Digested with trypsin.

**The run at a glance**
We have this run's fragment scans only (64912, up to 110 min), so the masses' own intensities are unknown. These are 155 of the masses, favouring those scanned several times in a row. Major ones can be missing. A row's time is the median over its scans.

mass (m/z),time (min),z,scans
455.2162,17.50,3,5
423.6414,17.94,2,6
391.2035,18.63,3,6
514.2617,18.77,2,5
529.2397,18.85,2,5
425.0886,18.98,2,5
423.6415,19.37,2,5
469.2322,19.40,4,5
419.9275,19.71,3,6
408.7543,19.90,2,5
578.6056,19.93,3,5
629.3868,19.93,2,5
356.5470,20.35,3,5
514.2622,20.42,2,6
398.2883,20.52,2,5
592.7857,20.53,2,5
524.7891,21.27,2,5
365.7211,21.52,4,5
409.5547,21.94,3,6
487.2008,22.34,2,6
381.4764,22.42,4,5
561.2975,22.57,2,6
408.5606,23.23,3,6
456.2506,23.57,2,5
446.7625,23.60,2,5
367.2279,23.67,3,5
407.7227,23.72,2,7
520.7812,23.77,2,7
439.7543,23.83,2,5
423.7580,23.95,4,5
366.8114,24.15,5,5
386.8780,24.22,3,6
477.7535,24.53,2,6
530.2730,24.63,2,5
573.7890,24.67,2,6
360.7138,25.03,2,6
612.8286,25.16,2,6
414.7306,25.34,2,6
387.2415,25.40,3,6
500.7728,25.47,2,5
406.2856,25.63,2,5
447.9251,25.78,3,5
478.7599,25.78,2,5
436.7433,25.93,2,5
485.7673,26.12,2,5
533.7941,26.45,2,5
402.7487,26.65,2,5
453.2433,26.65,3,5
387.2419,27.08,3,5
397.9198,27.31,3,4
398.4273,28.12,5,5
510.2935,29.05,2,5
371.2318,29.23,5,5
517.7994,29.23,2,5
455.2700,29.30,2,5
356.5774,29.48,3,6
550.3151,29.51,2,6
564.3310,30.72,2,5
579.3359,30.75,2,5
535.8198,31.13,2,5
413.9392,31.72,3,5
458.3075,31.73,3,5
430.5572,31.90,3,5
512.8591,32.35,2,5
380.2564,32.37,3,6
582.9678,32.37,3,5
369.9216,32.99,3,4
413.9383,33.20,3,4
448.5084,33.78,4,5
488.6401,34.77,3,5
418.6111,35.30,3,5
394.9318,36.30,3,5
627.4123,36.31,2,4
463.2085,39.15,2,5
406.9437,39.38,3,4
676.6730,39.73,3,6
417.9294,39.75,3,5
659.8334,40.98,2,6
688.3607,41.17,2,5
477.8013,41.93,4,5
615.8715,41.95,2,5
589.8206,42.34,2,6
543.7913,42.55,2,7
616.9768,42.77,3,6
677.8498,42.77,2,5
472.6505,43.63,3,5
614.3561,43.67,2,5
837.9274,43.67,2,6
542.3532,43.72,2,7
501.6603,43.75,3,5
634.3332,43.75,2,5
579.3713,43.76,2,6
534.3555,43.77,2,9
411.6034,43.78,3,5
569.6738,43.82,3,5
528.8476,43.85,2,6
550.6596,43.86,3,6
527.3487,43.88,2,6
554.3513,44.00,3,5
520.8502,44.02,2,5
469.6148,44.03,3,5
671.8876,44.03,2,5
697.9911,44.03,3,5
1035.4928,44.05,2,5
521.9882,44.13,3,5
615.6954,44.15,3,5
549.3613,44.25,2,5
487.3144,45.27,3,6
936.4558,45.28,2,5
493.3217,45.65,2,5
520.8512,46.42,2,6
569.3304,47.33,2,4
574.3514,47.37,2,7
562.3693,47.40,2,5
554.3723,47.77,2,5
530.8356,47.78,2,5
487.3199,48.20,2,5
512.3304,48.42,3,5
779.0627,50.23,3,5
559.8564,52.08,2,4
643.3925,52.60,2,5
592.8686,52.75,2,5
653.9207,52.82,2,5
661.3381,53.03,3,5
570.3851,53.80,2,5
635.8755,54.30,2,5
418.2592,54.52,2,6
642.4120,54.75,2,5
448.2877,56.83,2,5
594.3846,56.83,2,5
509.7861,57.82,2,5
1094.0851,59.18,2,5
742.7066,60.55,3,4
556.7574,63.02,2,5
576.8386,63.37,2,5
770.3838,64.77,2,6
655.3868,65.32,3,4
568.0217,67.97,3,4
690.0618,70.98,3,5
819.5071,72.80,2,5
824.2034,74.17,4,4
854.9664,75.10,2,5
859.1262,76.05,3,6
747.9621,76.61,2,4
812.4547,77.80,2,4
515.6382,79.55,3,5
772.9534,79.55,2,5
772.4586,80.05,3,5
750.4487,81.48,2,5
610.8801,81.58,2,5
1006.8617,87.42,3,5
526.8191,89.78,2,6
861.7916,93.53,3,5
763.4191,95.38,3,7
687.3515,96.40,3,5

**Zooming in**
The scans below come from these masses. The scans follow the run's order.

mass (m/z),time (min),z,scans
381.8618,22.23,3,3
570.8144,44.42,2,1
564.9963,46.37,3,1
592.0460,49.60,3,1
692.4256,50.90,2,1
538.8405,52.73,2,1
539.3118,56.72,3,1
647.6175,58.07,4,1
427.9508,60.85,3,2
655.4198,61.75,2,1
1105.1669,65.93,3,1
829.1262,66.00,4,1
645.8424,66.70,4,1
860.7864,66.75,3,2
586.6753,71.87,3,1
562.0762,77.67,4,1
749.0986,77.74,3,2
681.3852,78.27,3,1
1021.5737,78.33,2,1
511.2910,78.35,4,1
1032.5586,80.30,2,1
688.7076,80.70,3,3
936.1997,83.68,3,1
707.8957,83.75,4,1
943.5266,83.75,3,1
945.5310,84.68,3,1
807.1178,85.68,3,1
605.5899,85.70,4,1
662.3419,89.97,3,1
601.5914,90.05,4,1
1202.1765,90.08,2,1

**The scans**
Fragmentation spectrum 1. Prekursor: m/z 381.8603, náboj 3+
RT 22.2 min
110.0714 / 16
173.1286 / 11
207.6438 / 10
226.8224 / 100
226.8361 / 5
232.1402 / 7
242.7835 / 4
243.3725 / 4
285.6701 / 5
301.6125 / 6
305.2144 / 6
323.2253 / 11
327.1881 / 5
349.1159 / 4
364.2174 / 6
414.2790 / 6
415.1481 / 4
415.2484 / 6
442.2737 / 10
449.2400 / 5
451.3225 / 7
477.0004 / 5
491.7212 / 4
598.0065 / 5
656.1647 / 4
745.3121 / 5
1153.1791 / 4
Sequences that fit: unknown

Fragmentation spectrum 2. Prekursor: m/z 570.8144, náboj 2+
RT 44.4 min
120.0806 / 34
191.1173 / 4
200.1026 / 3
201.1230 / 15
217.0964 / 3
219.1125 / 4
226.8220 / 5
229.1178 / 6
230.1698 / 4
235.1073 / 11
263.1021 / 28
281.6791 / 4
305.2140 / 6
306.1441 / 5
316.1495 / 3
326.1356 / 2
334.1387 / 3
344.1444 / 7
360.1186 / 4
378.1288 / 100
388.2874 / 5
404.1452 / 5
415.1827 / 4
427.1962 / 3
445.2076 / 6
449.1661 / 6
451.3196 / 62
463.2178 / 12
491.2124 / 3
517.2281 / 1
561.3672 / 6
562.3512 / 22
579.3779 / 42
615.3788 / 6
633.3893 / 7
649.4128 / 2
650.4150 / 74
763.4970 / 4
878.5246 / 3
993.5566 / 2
Sequences that fit:
1) FDDIAQK(+304.21) (prob. 99%)
Annotated peaks: 120.08: imm(F), 200.10: int AQ, 201.12: int DI-CO, 229.12: int DI, 235.11: a2, 263.10: b2, 305.21: tag ion, 344.14: int DDI, 360.12: b3-H2O, 378.13: b3, 415.18: int DDIA, 451.32: y1, 463.22: a4, 491.21: b4, 561.37: y2-H2O, 562.35: y2-NH3, 579.38: y2, 633.39: y3-NH3, 650.42: y3, 763.50: y4, 878.52: y5, 993.56: y6

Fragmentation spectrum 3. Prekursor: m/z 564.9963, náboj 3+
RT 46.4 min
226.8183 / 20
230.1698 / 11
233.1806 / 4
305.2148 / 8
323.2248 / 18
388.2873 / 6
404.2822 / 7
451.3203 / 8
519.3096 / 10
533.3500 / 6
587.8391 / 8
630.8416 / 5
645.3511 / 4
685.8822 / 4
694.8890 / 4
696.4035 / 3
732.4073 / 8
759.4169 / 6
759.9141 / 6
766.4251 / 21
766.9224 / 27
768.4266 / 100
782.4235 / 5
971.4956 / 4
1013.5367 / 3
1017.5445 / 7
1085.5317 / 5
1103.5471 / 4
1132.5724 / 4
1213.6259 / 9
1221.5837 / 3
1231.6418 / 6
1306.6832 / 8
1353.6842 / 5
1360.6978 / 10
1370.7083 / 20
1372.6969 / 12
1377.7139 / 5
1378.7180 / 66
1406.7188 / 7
Sequences that fit:
1) (+304.21)-VDVNANPLDK(+304.21) (prob. 30%)
Annotated peaks: 305.21: tag ion, 404.28: b1, 451.32: y1, 519.31: b2, 587.84: y8++, 645.35: y9++, 732.41: b4

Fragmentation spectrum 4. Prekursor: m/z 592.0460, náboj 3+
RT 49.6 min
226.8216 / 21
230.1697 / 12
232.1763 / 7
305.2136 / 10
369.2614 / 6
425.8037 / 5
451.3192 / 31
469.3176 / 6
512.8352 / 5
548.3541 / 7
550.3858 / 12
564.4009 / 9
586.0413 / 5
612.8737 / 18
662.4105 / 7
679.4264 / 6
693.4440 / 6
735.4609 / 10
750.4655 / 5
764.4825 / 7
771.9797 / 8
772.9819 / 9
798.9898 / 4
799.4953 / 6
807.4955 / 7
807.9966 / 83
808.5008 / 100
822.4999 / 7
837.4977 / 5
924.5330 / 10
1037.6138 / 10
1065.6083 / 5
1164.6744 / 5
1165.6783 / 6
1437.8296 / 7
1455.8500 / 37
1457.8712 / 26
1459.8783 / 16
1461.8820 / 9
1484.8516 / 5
Sequences that fit:
1) (+304.21)-K(+304.21)LSSAEVK(+304.21) (prob. 99%)
Annotated peaks: 305.21: tag ion, 369.26: b1++, 425.80: b2++, 451.32: y1, 469.32: b3++, 512.84: b4++, 548.35: b5++, 550.39: y2, 586.04: prec-H2O+++, 612.87: b6++, 662.41: b7++, 679.43: y3, 750.47: y4, 837.50: y5, 924.53: y6, 1037.61: y7

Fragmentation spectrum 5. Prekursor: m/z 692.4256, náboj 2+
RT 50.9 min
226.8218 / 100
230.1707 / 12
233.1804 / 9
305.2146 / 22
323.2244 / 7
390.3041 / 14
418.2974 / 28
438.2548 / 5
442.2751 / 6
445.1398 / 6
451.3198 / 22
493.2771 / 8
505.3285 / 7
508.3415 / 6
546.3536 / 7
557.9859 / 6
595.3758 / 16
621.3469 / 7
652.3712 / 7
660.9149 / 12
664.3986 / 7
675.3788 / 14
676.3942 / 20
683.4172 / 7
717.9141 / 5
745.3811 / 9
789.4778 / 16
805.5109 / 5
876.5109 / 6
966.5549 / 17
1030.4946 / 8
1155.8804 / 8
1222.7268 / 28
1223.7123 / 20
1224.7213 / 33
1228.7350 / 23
Sequences that fit:
1) (+304.21)-ISGNISGK(+304.21) (prob. 99%)
Annotated peaks: 305.21: tag ion, 390.30: a1, 418.30: b1, 451.32: y1, 505.33: b2, 508.34: y2, 595.38: y3, 676.39: b4, 683.42: prec-H2O++, 789.48: b5, 876.51: b6, 966.55: y7

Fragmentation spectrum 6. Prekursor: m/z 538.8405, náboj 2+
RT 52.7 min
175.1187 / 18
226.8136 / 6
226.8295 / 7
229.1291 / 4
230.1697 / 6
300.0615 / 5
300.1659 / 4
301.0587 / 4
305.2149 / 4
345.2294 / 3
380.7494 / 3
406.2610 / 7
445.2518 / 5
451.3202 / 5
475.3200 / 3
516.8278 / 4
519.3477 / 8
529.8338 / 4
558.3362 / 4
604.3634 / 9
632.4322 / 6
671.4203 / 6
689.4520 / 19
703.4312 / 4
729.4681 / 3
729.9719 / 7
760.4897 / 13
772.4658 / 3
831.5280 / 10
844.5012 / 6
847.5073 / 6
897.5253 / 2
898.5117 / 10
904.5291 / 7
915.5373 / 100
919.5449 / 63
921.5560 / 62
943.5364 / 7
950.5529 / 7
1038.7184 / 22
Sequences that fit:
1) (+304.21)-TLLGAAAR (prob. 99%)
Annotated peaks: 175.12: y1, 229.13: y2-NH3, 300.17: y3-NH3, 305.21: tag ion, 406.26: b1, 445.25: y5, 519.35: b2, 529.83: prec-H2O++, 558.34: y6, 632.43: b3, 671.42: y7, 689.45: b4, 760.49: b5, 831.53: b6

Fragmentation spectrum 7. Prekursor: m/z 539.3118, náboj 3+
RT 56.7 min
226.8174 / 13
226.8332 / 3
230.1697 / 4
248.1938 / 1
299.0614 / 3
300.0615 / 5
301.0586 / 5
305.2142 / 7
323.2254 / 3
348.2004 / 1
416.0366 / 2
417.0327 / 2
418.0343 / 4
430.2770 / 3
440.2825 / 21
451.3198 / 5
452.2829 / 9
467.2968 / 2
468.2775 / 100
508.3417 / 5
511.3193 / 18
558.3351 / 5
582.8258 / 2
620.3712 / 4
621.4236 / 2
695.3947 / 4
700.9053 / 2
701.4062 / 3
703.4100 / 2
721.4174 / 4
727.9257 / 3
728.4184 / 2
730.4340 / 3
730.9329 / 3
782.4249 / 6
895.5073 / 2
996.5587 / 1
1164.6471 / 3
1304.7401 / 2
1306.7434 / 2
Sequences that fit:
1) (+304.21)-FPATISHQAALR (prob. 99%)
Annotated peaks: 305.21: tag ion, 348.20: y6++, 430.28: y4, 452.28: b1, 558.34: y5, 582.83: y11++, 620.37: b3, 695.39: y6, 703.41: b4-H2O, 721.42: b4, 782.42: y7, 895.51: y8, 996.56: y9, 1164.65: y11

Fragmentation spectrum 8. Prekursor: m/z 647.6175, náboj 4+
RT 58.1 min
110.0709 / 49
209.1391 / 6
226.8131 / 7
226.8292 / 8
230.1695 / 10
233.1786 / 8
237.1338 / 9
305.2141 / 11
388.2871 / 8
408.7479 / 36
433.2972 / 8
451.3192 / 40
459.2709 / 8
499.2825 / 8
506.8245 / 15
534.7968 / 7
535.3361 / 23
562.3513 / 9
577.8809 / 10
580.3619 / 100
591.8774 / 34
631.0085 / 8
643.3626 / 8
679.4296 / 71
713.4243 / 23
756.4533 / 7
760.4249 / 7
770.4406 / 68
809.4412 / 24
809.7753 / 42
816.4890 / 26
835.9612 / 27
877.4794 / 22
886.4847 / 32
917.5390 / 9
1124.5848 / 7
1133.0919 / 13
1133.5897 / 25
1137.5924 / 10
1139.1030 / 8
Sequences that fit:
1) (+304.21)-QK(+304.21)FGINENMTHVEK(+304.21) (prob. 99%)
Annotated peaks: 110.07: imm(H), 209.14: int HV-CO, 237.13: int HV, 305.21: tag ion, 408.75: y4++, 451.32: y1, 459.27: y5++, 506.82: b3++, 535.34: b4++, 562.35: y2-H2O, 580.36: y2, 591.88: b5++, 643.36: prec-NH3++++, 679.43: y3, 713.42: b7++, 770.44: b8++, 816.49: y4, 835.96: b9++, 877.48: b10-H2O++, 886.48: b10++, 917.54: y5

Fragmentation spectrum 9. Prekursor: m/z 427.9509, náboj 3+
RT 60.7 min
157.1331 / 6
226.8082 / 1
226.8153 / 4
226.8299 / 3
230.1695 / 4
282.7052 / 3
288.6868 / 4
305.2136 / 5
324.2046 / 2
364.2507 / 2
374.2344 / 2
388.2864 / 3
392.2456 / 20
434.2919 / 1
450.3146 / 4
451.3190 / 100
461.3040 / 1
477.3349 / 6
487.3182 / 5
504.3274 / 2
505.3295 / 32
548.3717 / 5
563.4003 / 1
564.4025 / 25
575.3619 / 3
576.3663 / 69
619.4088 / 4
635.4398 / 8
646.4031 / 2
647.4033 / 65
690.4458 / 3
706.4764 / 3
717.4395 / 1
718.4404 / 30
Sequences that fit:
1) (+304.21)-SIAAAIK(+304.21) (prob. 99%)
Annotated peaks: 282.71: y2++, 305.21: tag ion, 364.25: a1, 392.25: b1, 434.29: y1-NH3, 451.32: y1, 477.33: a2, 487.32: b2-H2O, 505.33: b2, 548.37: a3, 564.40: y2, 576.37: b3, 619.41: a4, 635.44: y3, 647.40: b4, 690.45: a5, 706.48: y4, 718.44: b5

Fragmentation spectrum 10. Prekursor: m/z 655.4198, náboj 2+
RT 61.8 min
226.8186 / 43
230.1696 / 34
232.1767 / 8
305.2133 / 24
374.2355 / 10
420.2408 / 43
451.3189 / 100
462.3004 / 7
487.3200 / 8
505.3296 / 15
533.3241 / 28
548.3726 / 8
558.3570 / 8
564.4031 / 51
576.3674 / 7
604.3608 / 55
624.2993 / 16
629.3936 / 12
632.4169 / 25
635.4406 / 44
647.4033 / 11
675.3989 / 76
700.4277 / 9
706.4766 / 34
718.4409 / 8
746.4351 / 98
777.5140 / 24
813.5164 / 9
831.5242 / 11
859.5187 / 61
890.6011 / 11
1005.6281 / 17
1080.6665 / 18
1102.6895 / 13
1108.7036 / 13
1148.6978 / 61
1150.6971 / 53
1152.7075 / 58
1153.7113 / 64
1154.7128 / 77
Relative to scan 9, the neutral mass is about 27.99 Da heavier. Shared peaks include scan 9's y1, y2, y3 and y4. Shifted by that mass: that scan's b1 to 420.24, b2 to 533.32, b3 to 604.36, b4 to 675.40, b5 to 746.44.
Sequences that fit:
1) (+304.21)-S(+27.99)IAAAIK(+304.21) (prob. 90%)
Annotated peaks: 305.21: tag ion, 420.24: b1, 451.32: y1, 505.33: a2, 533.32: b2, 564.40: y2, 576.37: a3, 604.36: b3, 635.44: y3, 647.40: a4, 675.40: b4, 706.48: y4, 718.44: a5, 746.44: b5, 777.51: y5, 831.52: a6, 859.52: b6, 890.60: y6

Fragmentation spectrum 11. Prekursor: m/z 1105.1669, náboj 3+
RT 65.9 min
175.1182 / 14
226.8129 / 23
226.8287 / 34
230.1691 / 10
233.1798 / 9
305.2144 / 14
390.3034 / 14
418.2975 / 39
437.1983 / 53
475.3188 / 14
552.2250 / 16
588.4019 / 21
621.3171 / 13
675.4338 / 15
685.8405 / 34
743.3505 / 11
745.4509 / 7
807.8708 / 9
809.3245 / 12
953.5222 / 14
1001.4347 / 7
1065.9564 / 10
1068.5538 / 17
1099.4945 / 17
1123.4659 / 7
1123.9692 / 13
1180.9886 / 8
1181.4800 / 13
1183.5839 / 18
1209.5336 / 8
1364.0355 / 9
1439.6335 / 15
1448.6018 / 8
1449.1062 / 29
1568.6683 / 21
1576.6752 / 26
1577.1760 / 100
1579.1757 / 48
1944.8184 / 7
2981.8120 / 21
Sequences that fit:
1) (+304.21)-LGLSYDDDEEEEEDEK(+304.21)QEDMMR (prob. 99%)
Annotated peaks: 175.12: y1, 305.21: tag ion, 390.30: a1, 418.30: b1, 437.20: y3, 475.32: b2, 552.23: y4, 588.40: b3, 621.32: y7++, 675.43: b4, 685.84: y8++, 743.35: y9++, 807.87: y10++, 809.32: y6, 953.52: b6, 1001.43: y13++, 1065.96: y14++, 1068.55: b7, 1099.49: prec-NH3+++, 1123.47: y15++, 1123.97: y15++ 13C, 1180.99: y16++, 1181.48: y16++ 13C, 1183.58: b8, 1448.60: y21++

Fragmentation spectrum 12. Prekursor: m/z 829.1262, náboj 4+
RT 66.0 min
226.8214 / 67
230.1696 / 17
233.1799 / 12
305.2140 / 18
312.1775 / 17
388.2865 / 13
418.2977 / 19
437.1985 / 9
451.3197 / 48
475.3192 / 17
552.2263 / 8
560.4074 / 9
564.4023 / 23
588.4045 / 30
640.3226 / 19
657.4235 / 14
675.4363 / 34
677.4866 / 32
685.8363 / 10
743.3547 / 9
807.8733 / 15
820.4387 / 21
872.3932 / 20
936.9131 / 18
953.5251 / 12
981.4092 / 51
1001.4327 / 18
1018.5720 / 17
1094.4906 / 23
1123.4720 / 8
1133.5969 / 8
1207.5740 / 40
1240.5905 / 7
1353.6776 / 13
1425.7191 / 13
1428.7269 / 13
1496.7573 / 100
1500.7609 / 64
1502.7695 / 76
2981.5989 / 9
The same neutral mass as scan 11, in a different charge state and at about the same time. The peaks in common include scan 11's b6, y3, y4, y8++, y9++, y10++, y13++ and y15++.
Sequences that fit:
1) (+304.21)-LGLSYDDDEEEEEDEK(+304.21)QEDMMR (prob. 99%)
Annotated peaks: 305.21: tag ion, 418.30: b1, 437.20: y3, 475.32: b2, 552.23: y4, 560.41: a3, 588.40: b3, 657.42: b4-H2O, 675.44: b4, 685.84: y8++, 743.35: y9++, 807.87: y10++, 872.39: y11++, 936.91: y12++, 953.53: b6, 1001.43: y13++, 1123.47: y15++

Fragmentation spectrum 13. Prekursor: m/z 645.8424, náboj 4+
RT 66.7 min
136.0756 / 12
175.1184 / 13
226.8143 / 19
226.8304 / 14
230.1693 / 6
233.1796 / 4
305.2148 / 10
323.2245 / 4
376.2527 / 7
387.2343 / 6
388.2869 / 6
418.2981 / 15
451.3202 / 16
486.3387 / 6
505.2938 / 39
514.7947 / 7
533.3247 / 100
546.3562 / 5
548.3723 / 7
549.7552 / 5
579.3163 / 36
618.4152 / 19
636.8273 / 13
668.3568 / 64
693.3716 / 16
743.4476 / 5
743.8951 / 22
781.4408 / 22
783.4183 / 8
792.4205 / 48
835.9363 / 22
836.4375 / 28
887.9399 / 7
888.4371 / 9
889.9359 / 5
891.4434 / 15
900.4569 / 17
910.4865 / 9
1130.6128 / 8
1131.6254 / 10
Sequences that fit:
1) (+304.21)-AEYLESPTIDEREQEVLVR (prob. 99%)
Annotated peaks: 136.08: imm(Y), 175.12: y1, 305.21: tag ion, 376.25: b1, 486.34: y4, 505.29: b2, 514.79: y8++, 579.32: y9++, 636.83: y10++, 668.36: b3, 693.37: y11++, 743.90: y12++, 781.44: b4, 783.42: y13-H2O++, 792.42: y13++, 835.94: y14++, 836.44: y14++ 13C, 900.46: y15++, 910.49: b5

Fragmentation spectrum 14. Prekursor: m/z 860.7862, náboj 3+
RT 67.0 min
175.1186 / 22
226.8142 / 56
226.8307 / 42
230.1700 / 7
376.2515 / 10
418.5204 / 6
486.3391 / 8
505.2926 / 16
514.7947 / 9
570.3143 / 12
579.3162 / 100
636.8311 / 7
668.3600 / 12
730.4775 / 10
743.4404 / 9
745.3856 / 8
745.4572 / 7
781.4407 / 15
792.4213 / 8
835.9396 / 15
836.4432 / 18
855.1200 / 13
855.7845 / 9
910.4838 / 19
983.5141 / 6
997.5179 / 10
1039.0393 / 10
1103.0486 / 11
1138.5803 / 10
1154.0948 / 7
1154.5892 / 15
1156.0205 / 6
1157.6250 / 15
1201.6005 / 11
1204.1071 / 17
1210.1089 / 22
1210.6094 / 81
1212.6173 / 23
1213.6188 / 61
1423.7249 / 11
Same neutral mass as scan 13, at another charge and at about the same time. Shared peaks include scan 13's b5, y1, y4, y8++, y9++, y10++, y13++ and y14++.
Sequences that fit:
1) (+304.21)-AEYLESPTIDEREQEVLVR (prob. 99%)
Annotated peaks: 175.12: y1, 376.25: b1, 486.34: y4, 505.29: b2, 514.79: y8++, 570.31: y9-H2O++, 579.32: y9++, 636.83: y10++, 668.36: b3, 743.44: y6, 781.44: b4, 792.42: y13++, 835.94: y14++, 836.44: y14++ 13C, 910.48: b5, 997.52: b6, 1103.05: y18++, 1154.09: b17++, 1154.59: b17++ 13C, 1157.63: y9, 1423.72: b10

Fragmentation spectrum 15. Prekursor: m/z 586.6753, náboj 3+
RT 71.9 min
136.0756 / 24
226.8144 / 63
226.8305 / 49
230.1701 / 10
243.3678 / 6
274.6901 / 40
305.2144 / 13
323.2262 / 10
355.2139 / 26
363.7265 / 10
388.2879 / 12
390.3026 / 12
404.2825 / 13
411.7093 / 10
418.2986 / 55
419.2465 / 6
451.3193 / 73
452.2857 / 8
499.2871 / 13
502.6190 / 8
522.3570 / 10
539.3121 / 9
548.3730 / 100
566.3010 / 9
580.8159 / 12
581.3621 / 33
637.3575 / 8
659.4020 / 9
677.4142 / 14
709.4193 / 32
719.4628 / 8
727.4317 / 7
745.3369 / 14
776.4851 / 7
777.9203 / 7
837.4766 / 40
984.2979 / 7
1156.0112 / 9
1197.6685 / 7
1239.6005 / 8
Sequences that fit:
1) (+304.21)-IYQQMLEPK(+304.21) (prob. 99%)
Annotated peaks: 136.08: imm(Y), 274.69: y2++, 305.21: tag ion, 390.30: a1, 418.30: b1, 451.32: y1, 548.37: y2, 580.82: y7-NH3++, 581.36: b2, 659.40: y3-H2O, 677.41: y3, 709.42: b3, 837.48: b4

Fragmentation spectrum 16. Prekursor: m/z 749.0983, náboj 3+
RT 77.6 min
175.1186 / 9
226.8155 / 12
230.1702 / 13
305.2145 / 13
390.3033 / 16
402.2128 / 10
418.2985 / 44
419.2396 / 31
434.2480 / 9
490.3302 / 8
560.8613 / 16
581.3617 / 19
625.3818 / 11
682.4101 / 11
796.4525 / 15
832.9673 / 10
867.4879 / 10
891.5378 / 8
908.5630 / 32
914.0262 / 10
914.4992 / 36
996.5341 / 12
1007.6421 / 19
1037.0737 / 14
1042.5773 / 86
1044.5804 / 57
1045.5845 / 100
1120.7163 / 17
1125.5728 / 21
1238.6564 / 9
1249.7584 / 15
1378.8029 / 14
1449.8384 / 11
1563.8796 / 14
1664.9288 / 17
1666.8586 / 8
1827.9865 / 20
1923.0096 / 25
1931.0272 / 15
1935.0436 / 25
Sequences that fit:
1) (+304.21)-IYTNAEELVGK(+304.21)PFR (prob. 99%)
Annotated peaks: 175.12: y1, 305.21: tag ion, 390.30: a1, 402.21: y3-NH3, 418.30: b1, 419.24: y3, 490.33: int GK(+304.21), 560.86: y7++, 581.36: b2, 625.38: y8++, 682.41: b3, 796.45: b4, 832.97: y12++, 867.49: b5, 891.54: y5-NH3, 908.56: y5, 914.03: b11++, 914.50: y13++, 996.53: b6, 1120.72: y7, 1125.57: b7, 1238.66: b8, 1249.76: y8, 1378.80: y9, 1449.84: y10, 1563.88: y11, 1664.93: y12, 1827.99: y13

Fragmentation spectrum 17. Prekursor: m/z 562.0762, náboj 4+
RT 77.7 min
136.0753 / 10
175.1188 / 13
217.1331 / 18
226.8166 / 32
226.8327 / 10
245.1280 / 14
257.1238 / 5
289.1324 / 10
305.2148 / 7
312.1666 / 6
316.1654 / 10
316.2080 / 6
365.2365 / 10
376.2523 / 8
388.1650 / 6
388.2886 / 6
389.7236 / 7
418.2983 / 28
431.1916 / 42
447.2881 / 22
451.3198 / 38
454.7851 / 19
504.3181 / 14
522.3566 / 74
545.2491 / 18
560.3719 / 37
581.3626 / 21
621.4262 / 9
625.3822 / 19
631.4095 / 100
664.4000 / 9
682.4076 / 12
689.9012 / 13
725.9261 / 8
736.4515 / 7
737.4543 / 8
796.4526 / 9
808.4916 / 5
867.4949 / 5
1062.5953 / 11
The same neutral mass as scan 16, in a different charge state and at about the same time. Shared peaks include scan 16's b1, b2, b3, b4, b5, y1 and y8++.
Sequences that fit:
1) (+304.21)-IYTNAEELVGK(+304.21)PFR (prob. 99%)
Annotated peaks: 136.08: imm(Y), 175.12: y1, 305.21: tag ion, 418.30: b1, 454.79: y5++, 504.32: y6++, 581.36: b2, 625.38: y8++, 664.40: b3-H2O, 682.41: b3, 689.90: y9++, 796.45: b4, 867.49: b5

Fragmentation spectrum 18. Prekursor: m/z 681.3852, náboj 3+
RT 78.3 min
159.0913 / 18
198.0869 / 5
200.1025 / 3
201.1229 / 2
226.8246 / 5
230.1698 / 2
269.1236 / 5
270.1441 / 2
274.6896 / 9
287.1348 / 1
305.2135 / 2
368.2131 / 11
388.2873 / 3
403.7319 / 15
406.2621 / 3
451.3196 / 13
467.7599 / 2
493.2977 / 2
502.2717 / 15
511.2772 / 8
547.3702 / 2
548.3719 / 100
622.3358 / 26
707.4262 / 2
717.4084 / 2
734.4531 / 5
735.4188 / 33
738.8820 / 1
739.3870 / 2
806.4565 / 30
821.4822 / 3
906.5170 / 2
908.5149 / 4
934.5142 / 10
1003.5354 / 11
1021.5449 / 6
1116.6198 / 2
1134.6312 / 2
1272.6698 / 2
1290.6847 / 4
Sequences that fit:
1) (+304.21)-TSELAQSLSSWPK(+304.21) (prob. 99%)
Annotated peaks: 159.09: imm(W), 200.10: int AQ, 201.12: int SL, 269.12: int AQS-H2O, 274.69: y2++, 287.13: int AQS, 305.21: tag ion, 406.26: b1, 451.32: y1, 493.30: b2, 548.37: y2, 622.34: b3, 707.43: a4, 717.41: b4-H2O, 734.45: y3, 735.42: b4, 806.46: b5, 821.48: y4, 906.52: a6, 908.51: y5, 934.51: b6, 1003.54: b7-H2O, 1021.54: b7, 1116.62: b8-H2O, 1134.63: b8, 1290.68: b10-H2O

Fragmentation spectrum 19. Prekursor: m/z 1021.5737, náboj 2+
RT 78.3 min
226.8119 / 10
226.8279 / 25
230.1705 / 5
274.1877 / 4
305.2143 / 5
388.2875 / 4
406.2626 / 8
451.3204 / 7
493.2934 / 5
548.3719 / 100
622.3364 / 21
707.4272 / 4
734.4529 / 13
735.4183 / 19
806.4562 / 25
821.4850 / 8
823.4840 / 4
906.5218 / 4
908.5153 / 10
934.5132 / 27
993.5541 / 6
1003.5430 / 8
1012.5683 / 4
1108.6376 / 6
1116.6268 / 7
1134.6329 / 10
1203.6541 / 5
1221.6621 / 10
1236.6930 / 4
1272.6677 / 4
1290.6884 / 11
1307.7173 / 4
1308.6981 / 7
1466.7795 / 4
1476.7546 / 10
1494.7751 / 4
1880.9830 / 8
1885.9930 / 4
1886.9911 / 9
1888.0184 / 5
Same neutral mass as scan 18, in a different charge state and at about the same time. Recurring here: scan 18's b5, b6, b8, y1, y2, y3, y4 and y5.
Sequences that fit:
1) (+304.21)-TSELAQSLSSWPK(+304.21) (prob. 99%)
Annotated peaks: 305.21: tag ion, 406.26: b1, 451.32: y1, 493.29: b2, 548.37: y2, 622.34: b3, 707.43: a4, 734.45: y3, 735.42: b4, 806.46: b5, 821.49: y4, 906.52: a6, 908.52: y5, 934.51: b6, 1003.54: b7-H2O, 1012.57: prec-H2O++, 1108.64: y7, 1116.63: b8-H2O, 1134.63: b8, 1203.65: b9-H2O, 1221.66: b9, 1236.69: y8, 1290.69: b10-H2O, 1307.72: y9, 1308.70: b10, 1466.78: a11, 1476.75: b11-H2O, 1494.78: b11

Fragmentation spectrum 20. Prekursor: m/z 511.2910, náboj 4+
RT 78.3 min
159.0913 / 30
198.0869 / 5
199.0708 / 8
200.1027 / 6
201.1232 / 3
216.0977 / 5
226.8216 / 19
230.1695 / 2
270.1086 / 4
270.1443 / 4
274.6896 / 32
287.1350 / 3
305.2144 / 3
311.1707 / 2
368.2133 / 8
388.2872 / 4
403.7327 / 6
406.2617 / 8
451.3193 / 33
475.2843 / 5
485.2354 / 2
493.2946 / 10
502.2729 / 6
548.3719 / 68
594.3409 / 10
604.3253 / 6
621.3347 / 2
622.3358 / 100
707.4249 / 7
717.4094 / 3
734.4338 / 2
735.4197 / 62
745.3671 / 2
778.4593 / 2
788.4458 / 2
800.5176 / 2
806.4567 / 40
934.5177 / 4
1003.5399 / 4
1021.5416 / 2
The same neutral mass as scan 18, at another charge and at about the same time. Shared peaks include that scan's b3, b4, b5, b6, b7, y1, y2 and y2++.
Sequences that fit:
1) (+304.21)-TSELAQSLSSWPK(+304.21) (prob. 99%)
Annotated peaks: 159.09: imm(W), 198.09: int QS-H2O, 200.10: int AQ, 201.12: int SL, 216.10: int QS, 274.69: y2++, 287.14: int AQS, 305.21: tag ion, 406.26: b1, 451.32: y1, 475.28: b2-H2O, 493.29: b2, 548.37: y2, 594.34: a3, 604.33: b3-H2O, 622.34: b3, 707.42: a4, 717.41: b4-H2O, 735.42: b4, 778.46: a5, 788.45: b5-H2O, 806.46: b5, 934.52: b6, 1003.54: b7-H2O, 1021.54: b7

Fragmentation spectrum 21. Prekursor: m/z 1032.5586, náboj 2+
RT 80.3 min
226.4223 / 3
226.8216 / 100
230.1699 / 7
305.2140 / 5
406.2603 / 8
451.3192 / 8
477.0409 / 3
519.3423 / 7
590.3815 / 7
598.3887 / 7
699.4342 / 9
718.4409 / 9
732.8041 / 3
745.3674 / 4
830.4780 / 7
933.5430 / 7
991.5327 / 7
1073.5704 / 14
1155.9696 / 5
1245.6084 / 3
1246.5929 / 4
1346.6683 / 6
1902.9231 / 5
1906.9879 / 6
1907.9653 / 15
Sequences that fit:
1) (+304.21)-TLAQTGN(+0.98)GWMTFK(+304.21) (prob. 99%)
Annotated peaks: 305.21: tag ion, 406.26: b1, 451.32: y1, 519.34: b2, 590.38: b3, 598.39: y2, 699.43: y3, 718.44: b4, 830.48: y4, 991.53: b7, 1073.57: y6, 1245.61: y8, 1346.67: y9

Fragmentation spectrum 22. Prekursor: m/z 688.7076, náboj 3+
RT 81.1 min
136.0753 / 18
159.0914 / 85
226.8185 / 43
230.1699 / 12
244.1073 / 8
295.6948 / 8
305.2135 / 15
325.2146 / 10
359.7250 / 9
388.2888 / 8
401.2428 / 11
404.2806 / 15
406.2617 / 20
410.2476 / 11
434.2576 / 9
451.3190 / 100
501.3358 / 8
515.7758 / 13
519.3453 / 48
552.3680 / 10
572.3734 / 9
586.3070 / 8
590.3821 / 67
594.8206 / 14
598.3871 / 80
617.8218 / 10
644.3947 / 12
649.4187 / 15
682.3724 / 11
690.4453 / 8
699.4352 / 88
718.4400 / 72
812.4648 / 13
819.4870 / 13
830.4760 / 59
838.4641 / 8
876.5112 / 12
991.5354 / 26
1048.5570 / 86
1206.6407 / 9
Same neutral mass as scan 21, at another charge. Shared peaks include that scan's b2, b3, b4, b7, y1, y2, y3 and y4.
Sequences that fit:
1) (+304.21)-TLAQTGN(+0.98)GWMTFK(+304.21) (prob. 99%)
Annotated peaks: 159.09: imm(W), 244.11: int GW, 305.21: tag ion, 406.26: b1, 451.32: y1, 501.34: b2-H2O, 519.35: b2, 572.37: b3-H2O, 590.38: b3, 598.39: y2, 690.45: a4, 699.44: y3, 718.44: b4, 812.46: y4-H2O, 819.49: b5, 830.48: y4, 876.51: b6, 991.54: b7, 1048.56: b8

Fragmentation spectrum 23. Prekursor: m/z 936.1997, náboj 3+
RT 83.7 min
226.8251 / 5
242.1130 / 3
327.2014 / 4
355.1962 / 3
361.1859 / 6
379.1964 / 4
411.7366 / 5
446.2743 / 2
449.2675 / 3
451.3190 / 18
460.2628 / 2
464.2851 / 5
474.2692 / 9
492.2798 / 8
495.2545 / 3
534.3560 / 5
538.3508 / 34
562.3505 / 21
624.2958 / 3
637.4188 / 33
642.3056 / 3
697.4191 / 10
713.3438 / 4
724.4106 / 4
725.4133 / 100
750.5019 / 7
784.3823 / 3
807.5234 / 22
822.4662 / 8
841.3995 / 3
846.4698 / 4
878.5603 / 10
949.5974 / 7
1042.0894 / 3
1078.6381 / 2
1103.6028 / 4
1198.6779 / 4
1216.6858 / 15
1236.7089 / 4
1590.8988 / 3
Sequences that fit:
1) (+304.21)-SGLYPPPSLPSGLGTEAAGIVSK(+304.21) (prob. 99%)
Annotated peaks: 242.11: int PSG, 355.20: int LPSG, 379.20: int PPPS, 449.27: b2, 451.32: y1, 492.28: int PPPSL, 534.36: a3, 538.35: y2, 562.35: b3, 637.42: y3, 697.42: a4, 725.41: b4, 750.50: y4, 807.52: y5, 822.47: b5, 878.56: y6, 949.60: y7, 1078.64: y8, 1103.60: b8, 1198.68: b9-H2O, 1216.69: b9, 1236.71: y10, 1590.90: y14

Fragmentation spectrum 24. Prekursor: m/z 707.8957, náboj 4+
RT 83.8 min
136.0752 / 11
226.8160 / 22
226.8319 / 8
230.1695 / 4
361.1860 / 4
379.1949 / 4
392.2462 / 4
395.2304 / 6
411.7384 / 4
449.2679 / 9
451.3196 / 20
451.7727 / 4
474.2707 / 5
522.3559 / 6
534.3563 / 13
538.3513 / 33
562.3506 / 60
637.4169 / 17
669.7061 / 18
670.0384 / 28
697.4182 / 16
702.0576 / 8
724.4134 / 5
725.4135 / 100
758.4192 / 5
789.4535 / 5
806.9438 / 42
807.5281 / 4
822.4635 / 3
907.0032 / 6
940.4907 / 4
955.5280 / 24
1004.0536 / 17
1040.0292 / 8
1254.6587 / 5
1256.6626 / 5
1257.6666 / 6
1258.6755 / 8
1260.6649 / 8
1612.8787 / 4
Compared with scan 23, the neutral mass is about 21.98 Da heavier. The peaks in common include scan 23's b2, b3, b4, b5, y1, y2, y3 and y5. Moved by the same mass: scan 23's y14 to 1612.88.
Sequences that fit:
1) (+304.21)-SGLYPPPSLPSGLGTEAAGIVSK(+304.21) + a sodium ion in place of a proton (+21.982 Da) (site open) (prob. 90%)
Annotated peaks: 136.08: imm(Y), 379.19: int PPPS, 392.25: b1, 395.23: int PPSL, 449.27: b2, 451.32: y1, 534.36: a3, 538.35: y2, 562.35: b3, 637.42: y3, 697.42: a4, 725.41: b4, 758.42: y13++, 806.94: y14++, 807.53: y5, 822.46: b5, 907.00: y16++, 955.53: y17++, 1004.05: y18++, 1612.88: y14

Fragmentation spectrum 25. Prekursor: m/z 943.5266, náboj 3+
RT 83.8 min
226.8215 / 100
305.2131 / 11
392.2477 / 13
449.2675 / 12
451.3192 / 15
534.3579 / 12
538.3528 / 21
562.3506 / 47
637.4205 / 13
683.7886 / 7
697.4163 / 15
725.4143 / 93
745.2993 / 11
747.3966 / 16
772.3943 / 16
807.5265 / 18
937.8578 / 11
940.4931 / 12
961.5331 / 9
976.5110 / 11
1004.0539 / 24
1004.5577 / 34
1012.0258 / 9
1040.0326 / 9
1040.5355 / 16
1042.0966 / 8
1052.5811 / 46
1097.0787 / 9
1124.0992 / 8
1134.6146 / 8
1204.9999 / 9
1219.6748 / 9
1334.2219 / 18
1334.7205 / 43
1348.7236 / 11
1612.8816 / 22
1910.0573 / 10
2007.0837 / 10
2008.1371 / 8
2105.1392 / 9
The same neutral mass as scan 24, at another charge and at about the same time. Shared peaks include that scan's b3, b4, y1, y2, y3, y5, y14 and y18++.
Sequences that fit:
1) (+304.21)-SGLYPPPSLPSGLGTEAAGIVSK(+304.21) with a sodium ion in place of a proton (+21.982 Da) (unlocalised) (prob. 90%)
Annotated peaks: 305.21: tag ion, 392.25: b1, 449.27: b2, 451.32: y1, 534.36: a3, 538.35: y2, 562.35: b3, 637.42: y3, 697.42: a4, 725.41: b4, 807.53: y5, 937.86: prec-NH3+++, 1004.05: y18++, 1004.56: y18++ 13C, 1052.58: y19++, 1612.88: y14, 1910.06: y17

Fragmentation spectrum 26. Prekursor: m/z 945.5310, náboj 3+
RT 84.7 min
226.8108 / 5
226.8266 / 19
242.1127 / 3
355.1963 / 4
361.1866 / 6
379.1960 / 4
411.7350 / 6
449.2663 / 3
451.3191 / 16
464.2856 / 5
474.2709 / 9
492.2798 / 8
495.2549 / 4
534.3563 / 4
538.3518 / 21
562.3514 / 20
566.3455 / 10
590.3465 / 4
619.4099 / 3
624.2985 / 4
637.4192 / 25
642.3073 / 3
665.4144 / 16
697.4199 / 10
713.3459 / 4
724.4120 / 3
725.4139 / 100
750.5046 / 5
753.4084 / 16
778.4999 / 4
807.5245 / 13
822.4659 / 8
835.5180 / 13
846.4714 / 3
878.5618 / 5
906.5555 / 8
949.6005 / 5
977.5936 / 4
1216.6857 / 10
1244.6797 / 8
Sequences that fit:
1) (+304.21)-SGLYPPPSLPS(+27.99)GLGTEAAGIVSK(+304.21) (prob. 30%)
2) (+304.21)-SGLYPPPS(+27.99)LPSGLGTEAAGIVSK(+304.21) (prob. 30%)
3) (+304.21)-SGLYPPPSLPSGLGT(+27.99)EAAGIVSK(+304.21) (prob. 20%)
Annotated peaks for the leading candidate: 379.20: int PPPS, 449.27: b2, 451.32: y1, 492.28: int PPPSL, 534.36: a3, 538.35: y2, 562.35: b3, 590.35: y9++, 619.41: y3-H2O, 637.42: y3, 697.42: a4, 725.41: b4, 750.50: y4, 807.52: y5, 822.47: b5, 878.56: y6, 949.60: y7, 1216.69: b9

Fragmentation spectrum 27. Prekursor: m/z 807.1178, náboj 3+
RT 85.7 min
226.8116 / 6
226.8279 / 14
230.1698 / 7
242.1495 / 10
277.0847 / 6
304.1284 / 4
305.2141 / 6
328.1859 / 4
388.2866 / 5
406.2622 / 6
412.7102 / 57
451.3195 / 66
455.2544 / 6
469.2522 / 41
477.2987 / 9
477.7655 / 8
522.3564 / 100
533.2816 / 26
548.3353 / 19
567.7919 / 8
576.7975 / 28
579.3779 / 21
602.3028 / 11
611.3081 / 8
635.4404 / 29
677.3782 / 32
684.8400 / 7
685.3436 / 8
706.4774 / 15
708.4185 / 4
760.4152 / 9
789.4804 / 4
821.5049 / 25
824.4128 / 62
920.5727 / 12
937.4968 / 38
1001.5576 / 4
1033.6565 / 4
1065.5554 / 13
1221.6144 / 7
Sequences that fit:
1) (+304.21)-TAAEM(+15.99)IQSSFLVDAIAK(+304.21) (prob. 99%)
Annotated peaks: 242.15: int IQ, 277.08: int EM(+15.99), 305.21: tag ion, 328.19: int LVD, 406.26: b1, 451.32: y1, 477.30: b2, 522.36: y2, 548.34: b3, 635.44: y3, 677.38: b4, 706.48: y4, 760.42: b5-CH4SO, 821.50: y5, 824.41: b5, 920.57: y6, 937.50: b6, 1001.56: b7-CH4SO, 1033.66: y7, 1065.56: b7, 1221.61: b9-H2O

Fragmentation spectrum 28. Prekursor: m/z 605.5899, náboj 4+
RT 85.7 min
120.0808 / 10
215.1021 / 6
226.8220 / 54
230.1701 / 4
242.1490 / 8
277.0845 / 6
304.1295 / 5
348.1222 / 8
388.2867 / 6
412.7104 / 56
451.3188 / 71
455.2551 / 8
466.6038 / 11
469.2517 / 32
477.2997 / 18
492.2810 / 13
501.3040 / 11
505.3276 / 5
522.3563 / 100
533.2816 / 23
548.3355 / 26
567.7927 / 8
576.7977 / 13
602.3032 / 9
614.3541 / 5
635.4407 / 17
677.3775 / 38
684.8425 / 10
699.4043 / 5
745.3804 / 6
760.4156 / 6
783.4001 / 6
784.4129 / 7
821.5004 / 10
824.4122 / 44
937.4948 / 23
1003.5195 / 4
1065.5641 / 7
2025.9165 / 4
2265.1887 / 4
The same neutral mass as scan 27, in a different charge state and at about the same time. The peaks in common include scan 27's b4, b5, b6, b7, y1, y2, y3 and y5.
Sequences that fit:
1) (+304.21)-TAAEM(+15.99)IQSSFLVDAIAK(+304.21) (prob. 99%)
Annotated peaks: 120.08: imm(F), 215.10: int VD, 242.15: int IQ, 277.08: int EM(+15.99), 348.12: int AEM(+15.99), 451.32: y1, 477.30: b2, 505.33: y2-NH3, 522.36: y2, 548.34: b3, 635.44: y3, 677.38: b4, 760.42: b5-CH4SO, 821.50: y5, 824.41: b5, 937.49: b6, 1065.56: b7

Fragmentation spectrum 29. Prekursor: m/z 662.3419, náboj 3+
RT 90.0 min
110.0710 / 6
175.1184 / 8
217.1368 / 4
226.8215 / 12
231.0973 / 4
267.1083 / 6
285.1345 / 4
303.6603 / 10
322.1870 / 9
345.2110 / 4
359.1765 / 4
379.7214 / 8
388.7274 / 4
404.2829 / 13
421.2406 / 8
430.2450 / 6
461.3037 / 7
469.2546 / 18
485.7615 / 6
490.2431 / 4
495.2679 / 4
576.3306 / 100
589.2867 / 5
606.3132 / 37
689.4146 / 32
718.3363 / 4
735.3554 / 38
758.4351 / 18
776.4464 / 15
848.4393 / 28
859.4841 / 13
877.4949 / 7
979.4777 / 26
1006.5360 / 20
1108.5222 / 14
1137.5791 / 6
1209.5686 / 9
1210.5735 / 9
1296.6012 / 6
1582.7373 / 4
Sequences that fit:
1) (+304.21)-VGDLSTEMIEHFFR (prob. 99%)
Annotated peaks: 110.07: imm(H), 175.12: y1, 231.10: int TE, 267.11: int EH, 285.13: int HF, 303.66: y4++, 322.19: y2, 359.18: y5-H2O++, 404.28: b1, 461.30: b2, 469.25: y3, 490.24: y7++, 576.33: b3, 589.29: y4-NH3, 606.31: y4, 689.41: b4, 718.34: y5-NH3, 735.36: y5, 758.44: b5-H2O, 776.45: b5, 848.44: y6, 859.48: b6-H2O, 877.49: b6, 979.48: y7, 1006.54: b7, 1108.52: y8, 1137.58: b8, 1209.57: y9, 1210.57: y9 13C, 1296.60: y10

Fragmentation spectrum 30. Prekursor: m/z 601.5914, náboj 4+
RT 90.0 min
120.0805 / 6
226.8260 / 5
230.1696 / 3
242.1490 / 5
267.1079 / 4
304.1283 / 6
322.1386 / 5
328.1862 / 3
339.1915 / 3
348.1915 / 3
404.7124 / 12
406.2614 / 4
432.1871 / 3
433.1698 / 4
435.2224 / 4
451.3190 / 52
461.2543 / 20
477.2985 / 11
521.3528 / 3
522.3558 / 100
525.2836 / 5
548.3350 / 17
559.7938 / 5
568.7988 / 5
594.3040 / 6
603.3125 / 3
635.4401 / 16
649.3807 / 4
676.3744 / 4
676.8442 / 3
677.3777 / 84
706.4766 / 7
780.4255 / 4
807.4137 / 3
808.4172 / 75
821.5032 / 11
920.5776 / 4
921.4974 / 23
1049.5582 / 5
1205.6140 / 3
Compared with scan 28, this peptide measures about 15.99 Da lighter. The peaks in common include that scan's b2, b3, b4, y1, y2, y3 and y5. Moved by the same mass: that scan's b5 to 808.42, b6 to 921.50, b7 to 1049.56.
Sequences that fit:
1) (+304.21)-TAAEMIQSSFLVDAIAK(+304.21) (prob. 99%)
Annotated peaks: 120.08: imm(F), 242.15: int IQ, 304.13: int SSF-H2O, 322.14: int SSF, 328.19: int LVD, 348.19: int SFL, 406.26: b1, 435.22: int SSFL, 451.32: y1, 477.30: b2, 522.36: y2, 548.34: b3, 635.44: y3, 649.38: a4, 677.38: b4, 706.48: y4, 780.43: a5, 808.42: b5, 821.50: y5, 920.58: y6, 921.50: b6, 1049.56: b7, 1205.61: b9-H2O

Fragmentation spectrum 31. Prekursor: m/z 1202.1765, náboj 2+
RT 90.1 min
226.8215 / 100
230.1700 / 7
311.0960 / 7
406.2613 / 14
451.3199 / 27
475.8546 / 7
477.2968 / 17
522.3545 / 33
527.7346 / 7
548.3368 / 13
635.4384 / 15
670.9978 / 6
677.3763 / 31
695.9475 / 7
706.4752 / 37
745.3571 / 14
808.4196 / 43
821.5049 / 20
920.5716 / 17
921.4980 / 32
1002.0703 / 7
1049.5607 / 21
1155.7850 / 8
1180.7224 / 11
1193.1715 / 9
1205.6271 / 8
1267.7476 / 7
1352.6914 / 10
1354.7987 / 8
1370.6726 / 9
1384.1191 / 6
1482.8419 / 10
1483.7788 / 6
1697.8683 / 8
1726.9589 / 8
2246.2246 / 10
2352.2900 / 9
Same neutral mass as scan 30, in a different charge state and at about the same time. Recurring here: scan 30's b6, b7, y1, y2, y3, y4, y5 and y6.
Sequences that fit:
1) (+304.21)-TAAEMIQSSFLVDAIAK(+304.21) (prob. 99%)
Annotated peaks: 406.26: b1, 451.32: y1, 477.30: b2, 522.35: y2, 548.34: b3, 635.44: y3, 677.38: b4, 706.48: y4, 808.42: b5, 821.50: y5, 920.57: y6, 921.50: b6, 1049.56: b7, 1180.72: y8, 1193.17: prec-H2O++, 1205.63: b9-H2O, 1267.75: y9, 1352.69: b10-H2O, 1354.80: y10, 1370.67: b10, 1482.84: y11, 1483.78: b11, 1697.87: b13, 1726.96: y13

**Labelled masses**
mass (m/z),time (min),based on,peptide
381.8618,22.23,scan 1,unknown
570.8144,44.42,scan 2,FDDIAQK(+304.21)
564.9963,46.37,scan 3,(+304.21)-VDVNANPLDK(+304.21) (only a guess)
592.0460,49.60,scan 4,(+304.21)-K(+304.21)LSSAEVK(+304.21)
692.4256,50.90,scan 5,(+304.21)-ISGNISGK(+304.21)
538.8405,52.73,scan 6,(+304.21)-TLLGAAAR
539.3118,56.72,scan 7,(+304.21)-FPATISHQAALR
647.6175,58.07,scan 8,(+304.21)-QK(+304.21)FGINENMTHVEK(+304.21)
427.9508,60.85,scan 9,(+304.21)-SIAAAIK(+304.21)
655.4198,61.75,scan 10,(+304.21)-S(+27.99)IAAAIK(+304.21)
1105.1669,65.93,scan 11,(+304.21)-LGLSYDDDEEEEEDEK(+304.21)QEDMMR
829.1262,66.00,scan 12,(+304.21)-LGLSYDDDEEEEEDEK(+304.21)QEDMMR
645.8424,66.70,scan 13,(+304.21)-AEYLESPTIDEREQEVLVR
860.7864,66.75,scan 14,(+304.21)-AEYLESPTIDEREQEVLVR
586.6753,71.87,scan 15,(+304.21)-IYQQMLEPK(+304.21)
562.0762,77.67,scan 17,(+304.21)-IYTNAEELVGK(+304.21)PFR
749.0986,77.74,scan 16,(+304.21)-IYTNAEELVGK(+304.21)PFR
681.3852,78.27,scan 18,(+304.21)-TSELAQSLSSWPK(+304.21)
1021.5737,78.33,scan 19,(+304.21)-TSELAQSLSSWPK(+304.21)
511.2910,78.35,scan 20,(+304.21)-TSELAQSLSSWPK(+304.21)
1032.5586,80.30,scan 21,(+304.21)-TLAQTGN(+0.98)GWMTFK(+304.21)
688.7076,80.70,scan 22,(+304.21)-TLAQTGN(+0.98)GWMTFK(+304.21)
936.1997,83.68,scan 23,(+304.21)-SGLYPPPSLPSGLGTEAAGIVSK(+304.21)
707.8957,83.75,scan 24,"(+304.21)-SGLYPPPSLPSGLGTEAAGIVSK(+304.21) plus a sodium ion in place of a proton (+21.982 Da), site not determined"
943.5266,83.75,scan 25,(+304.21)-SGLYPPPSLPSGLGTEAAGIVSK(+304.21) with a sodium ion in place of a proton (+21.982 Da); the site is not settled
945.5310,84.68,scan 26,(+304.21)-SGLYPPPSLPS(+27.99)GLGTEAAGIVSK(+304.21) (only a guess)
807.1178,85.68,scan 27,(+304.21)-TAAEM(+15.99)IQSSFLVDAIAK(+304.21)
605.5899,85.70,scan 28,(+304.21)-TAAEM(+15.99)IQSSFLVDAIAK(+304.21)
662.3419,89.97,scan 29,(+304.21)-VGDLSTEMIEHFFR
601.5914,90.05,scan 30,(+304.21)-TAAEMIQSSFLVDAIAK(+304.21)
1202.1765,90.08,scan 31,(+304.21)-TAAEMIQSSFLVDAIAK(+304.21)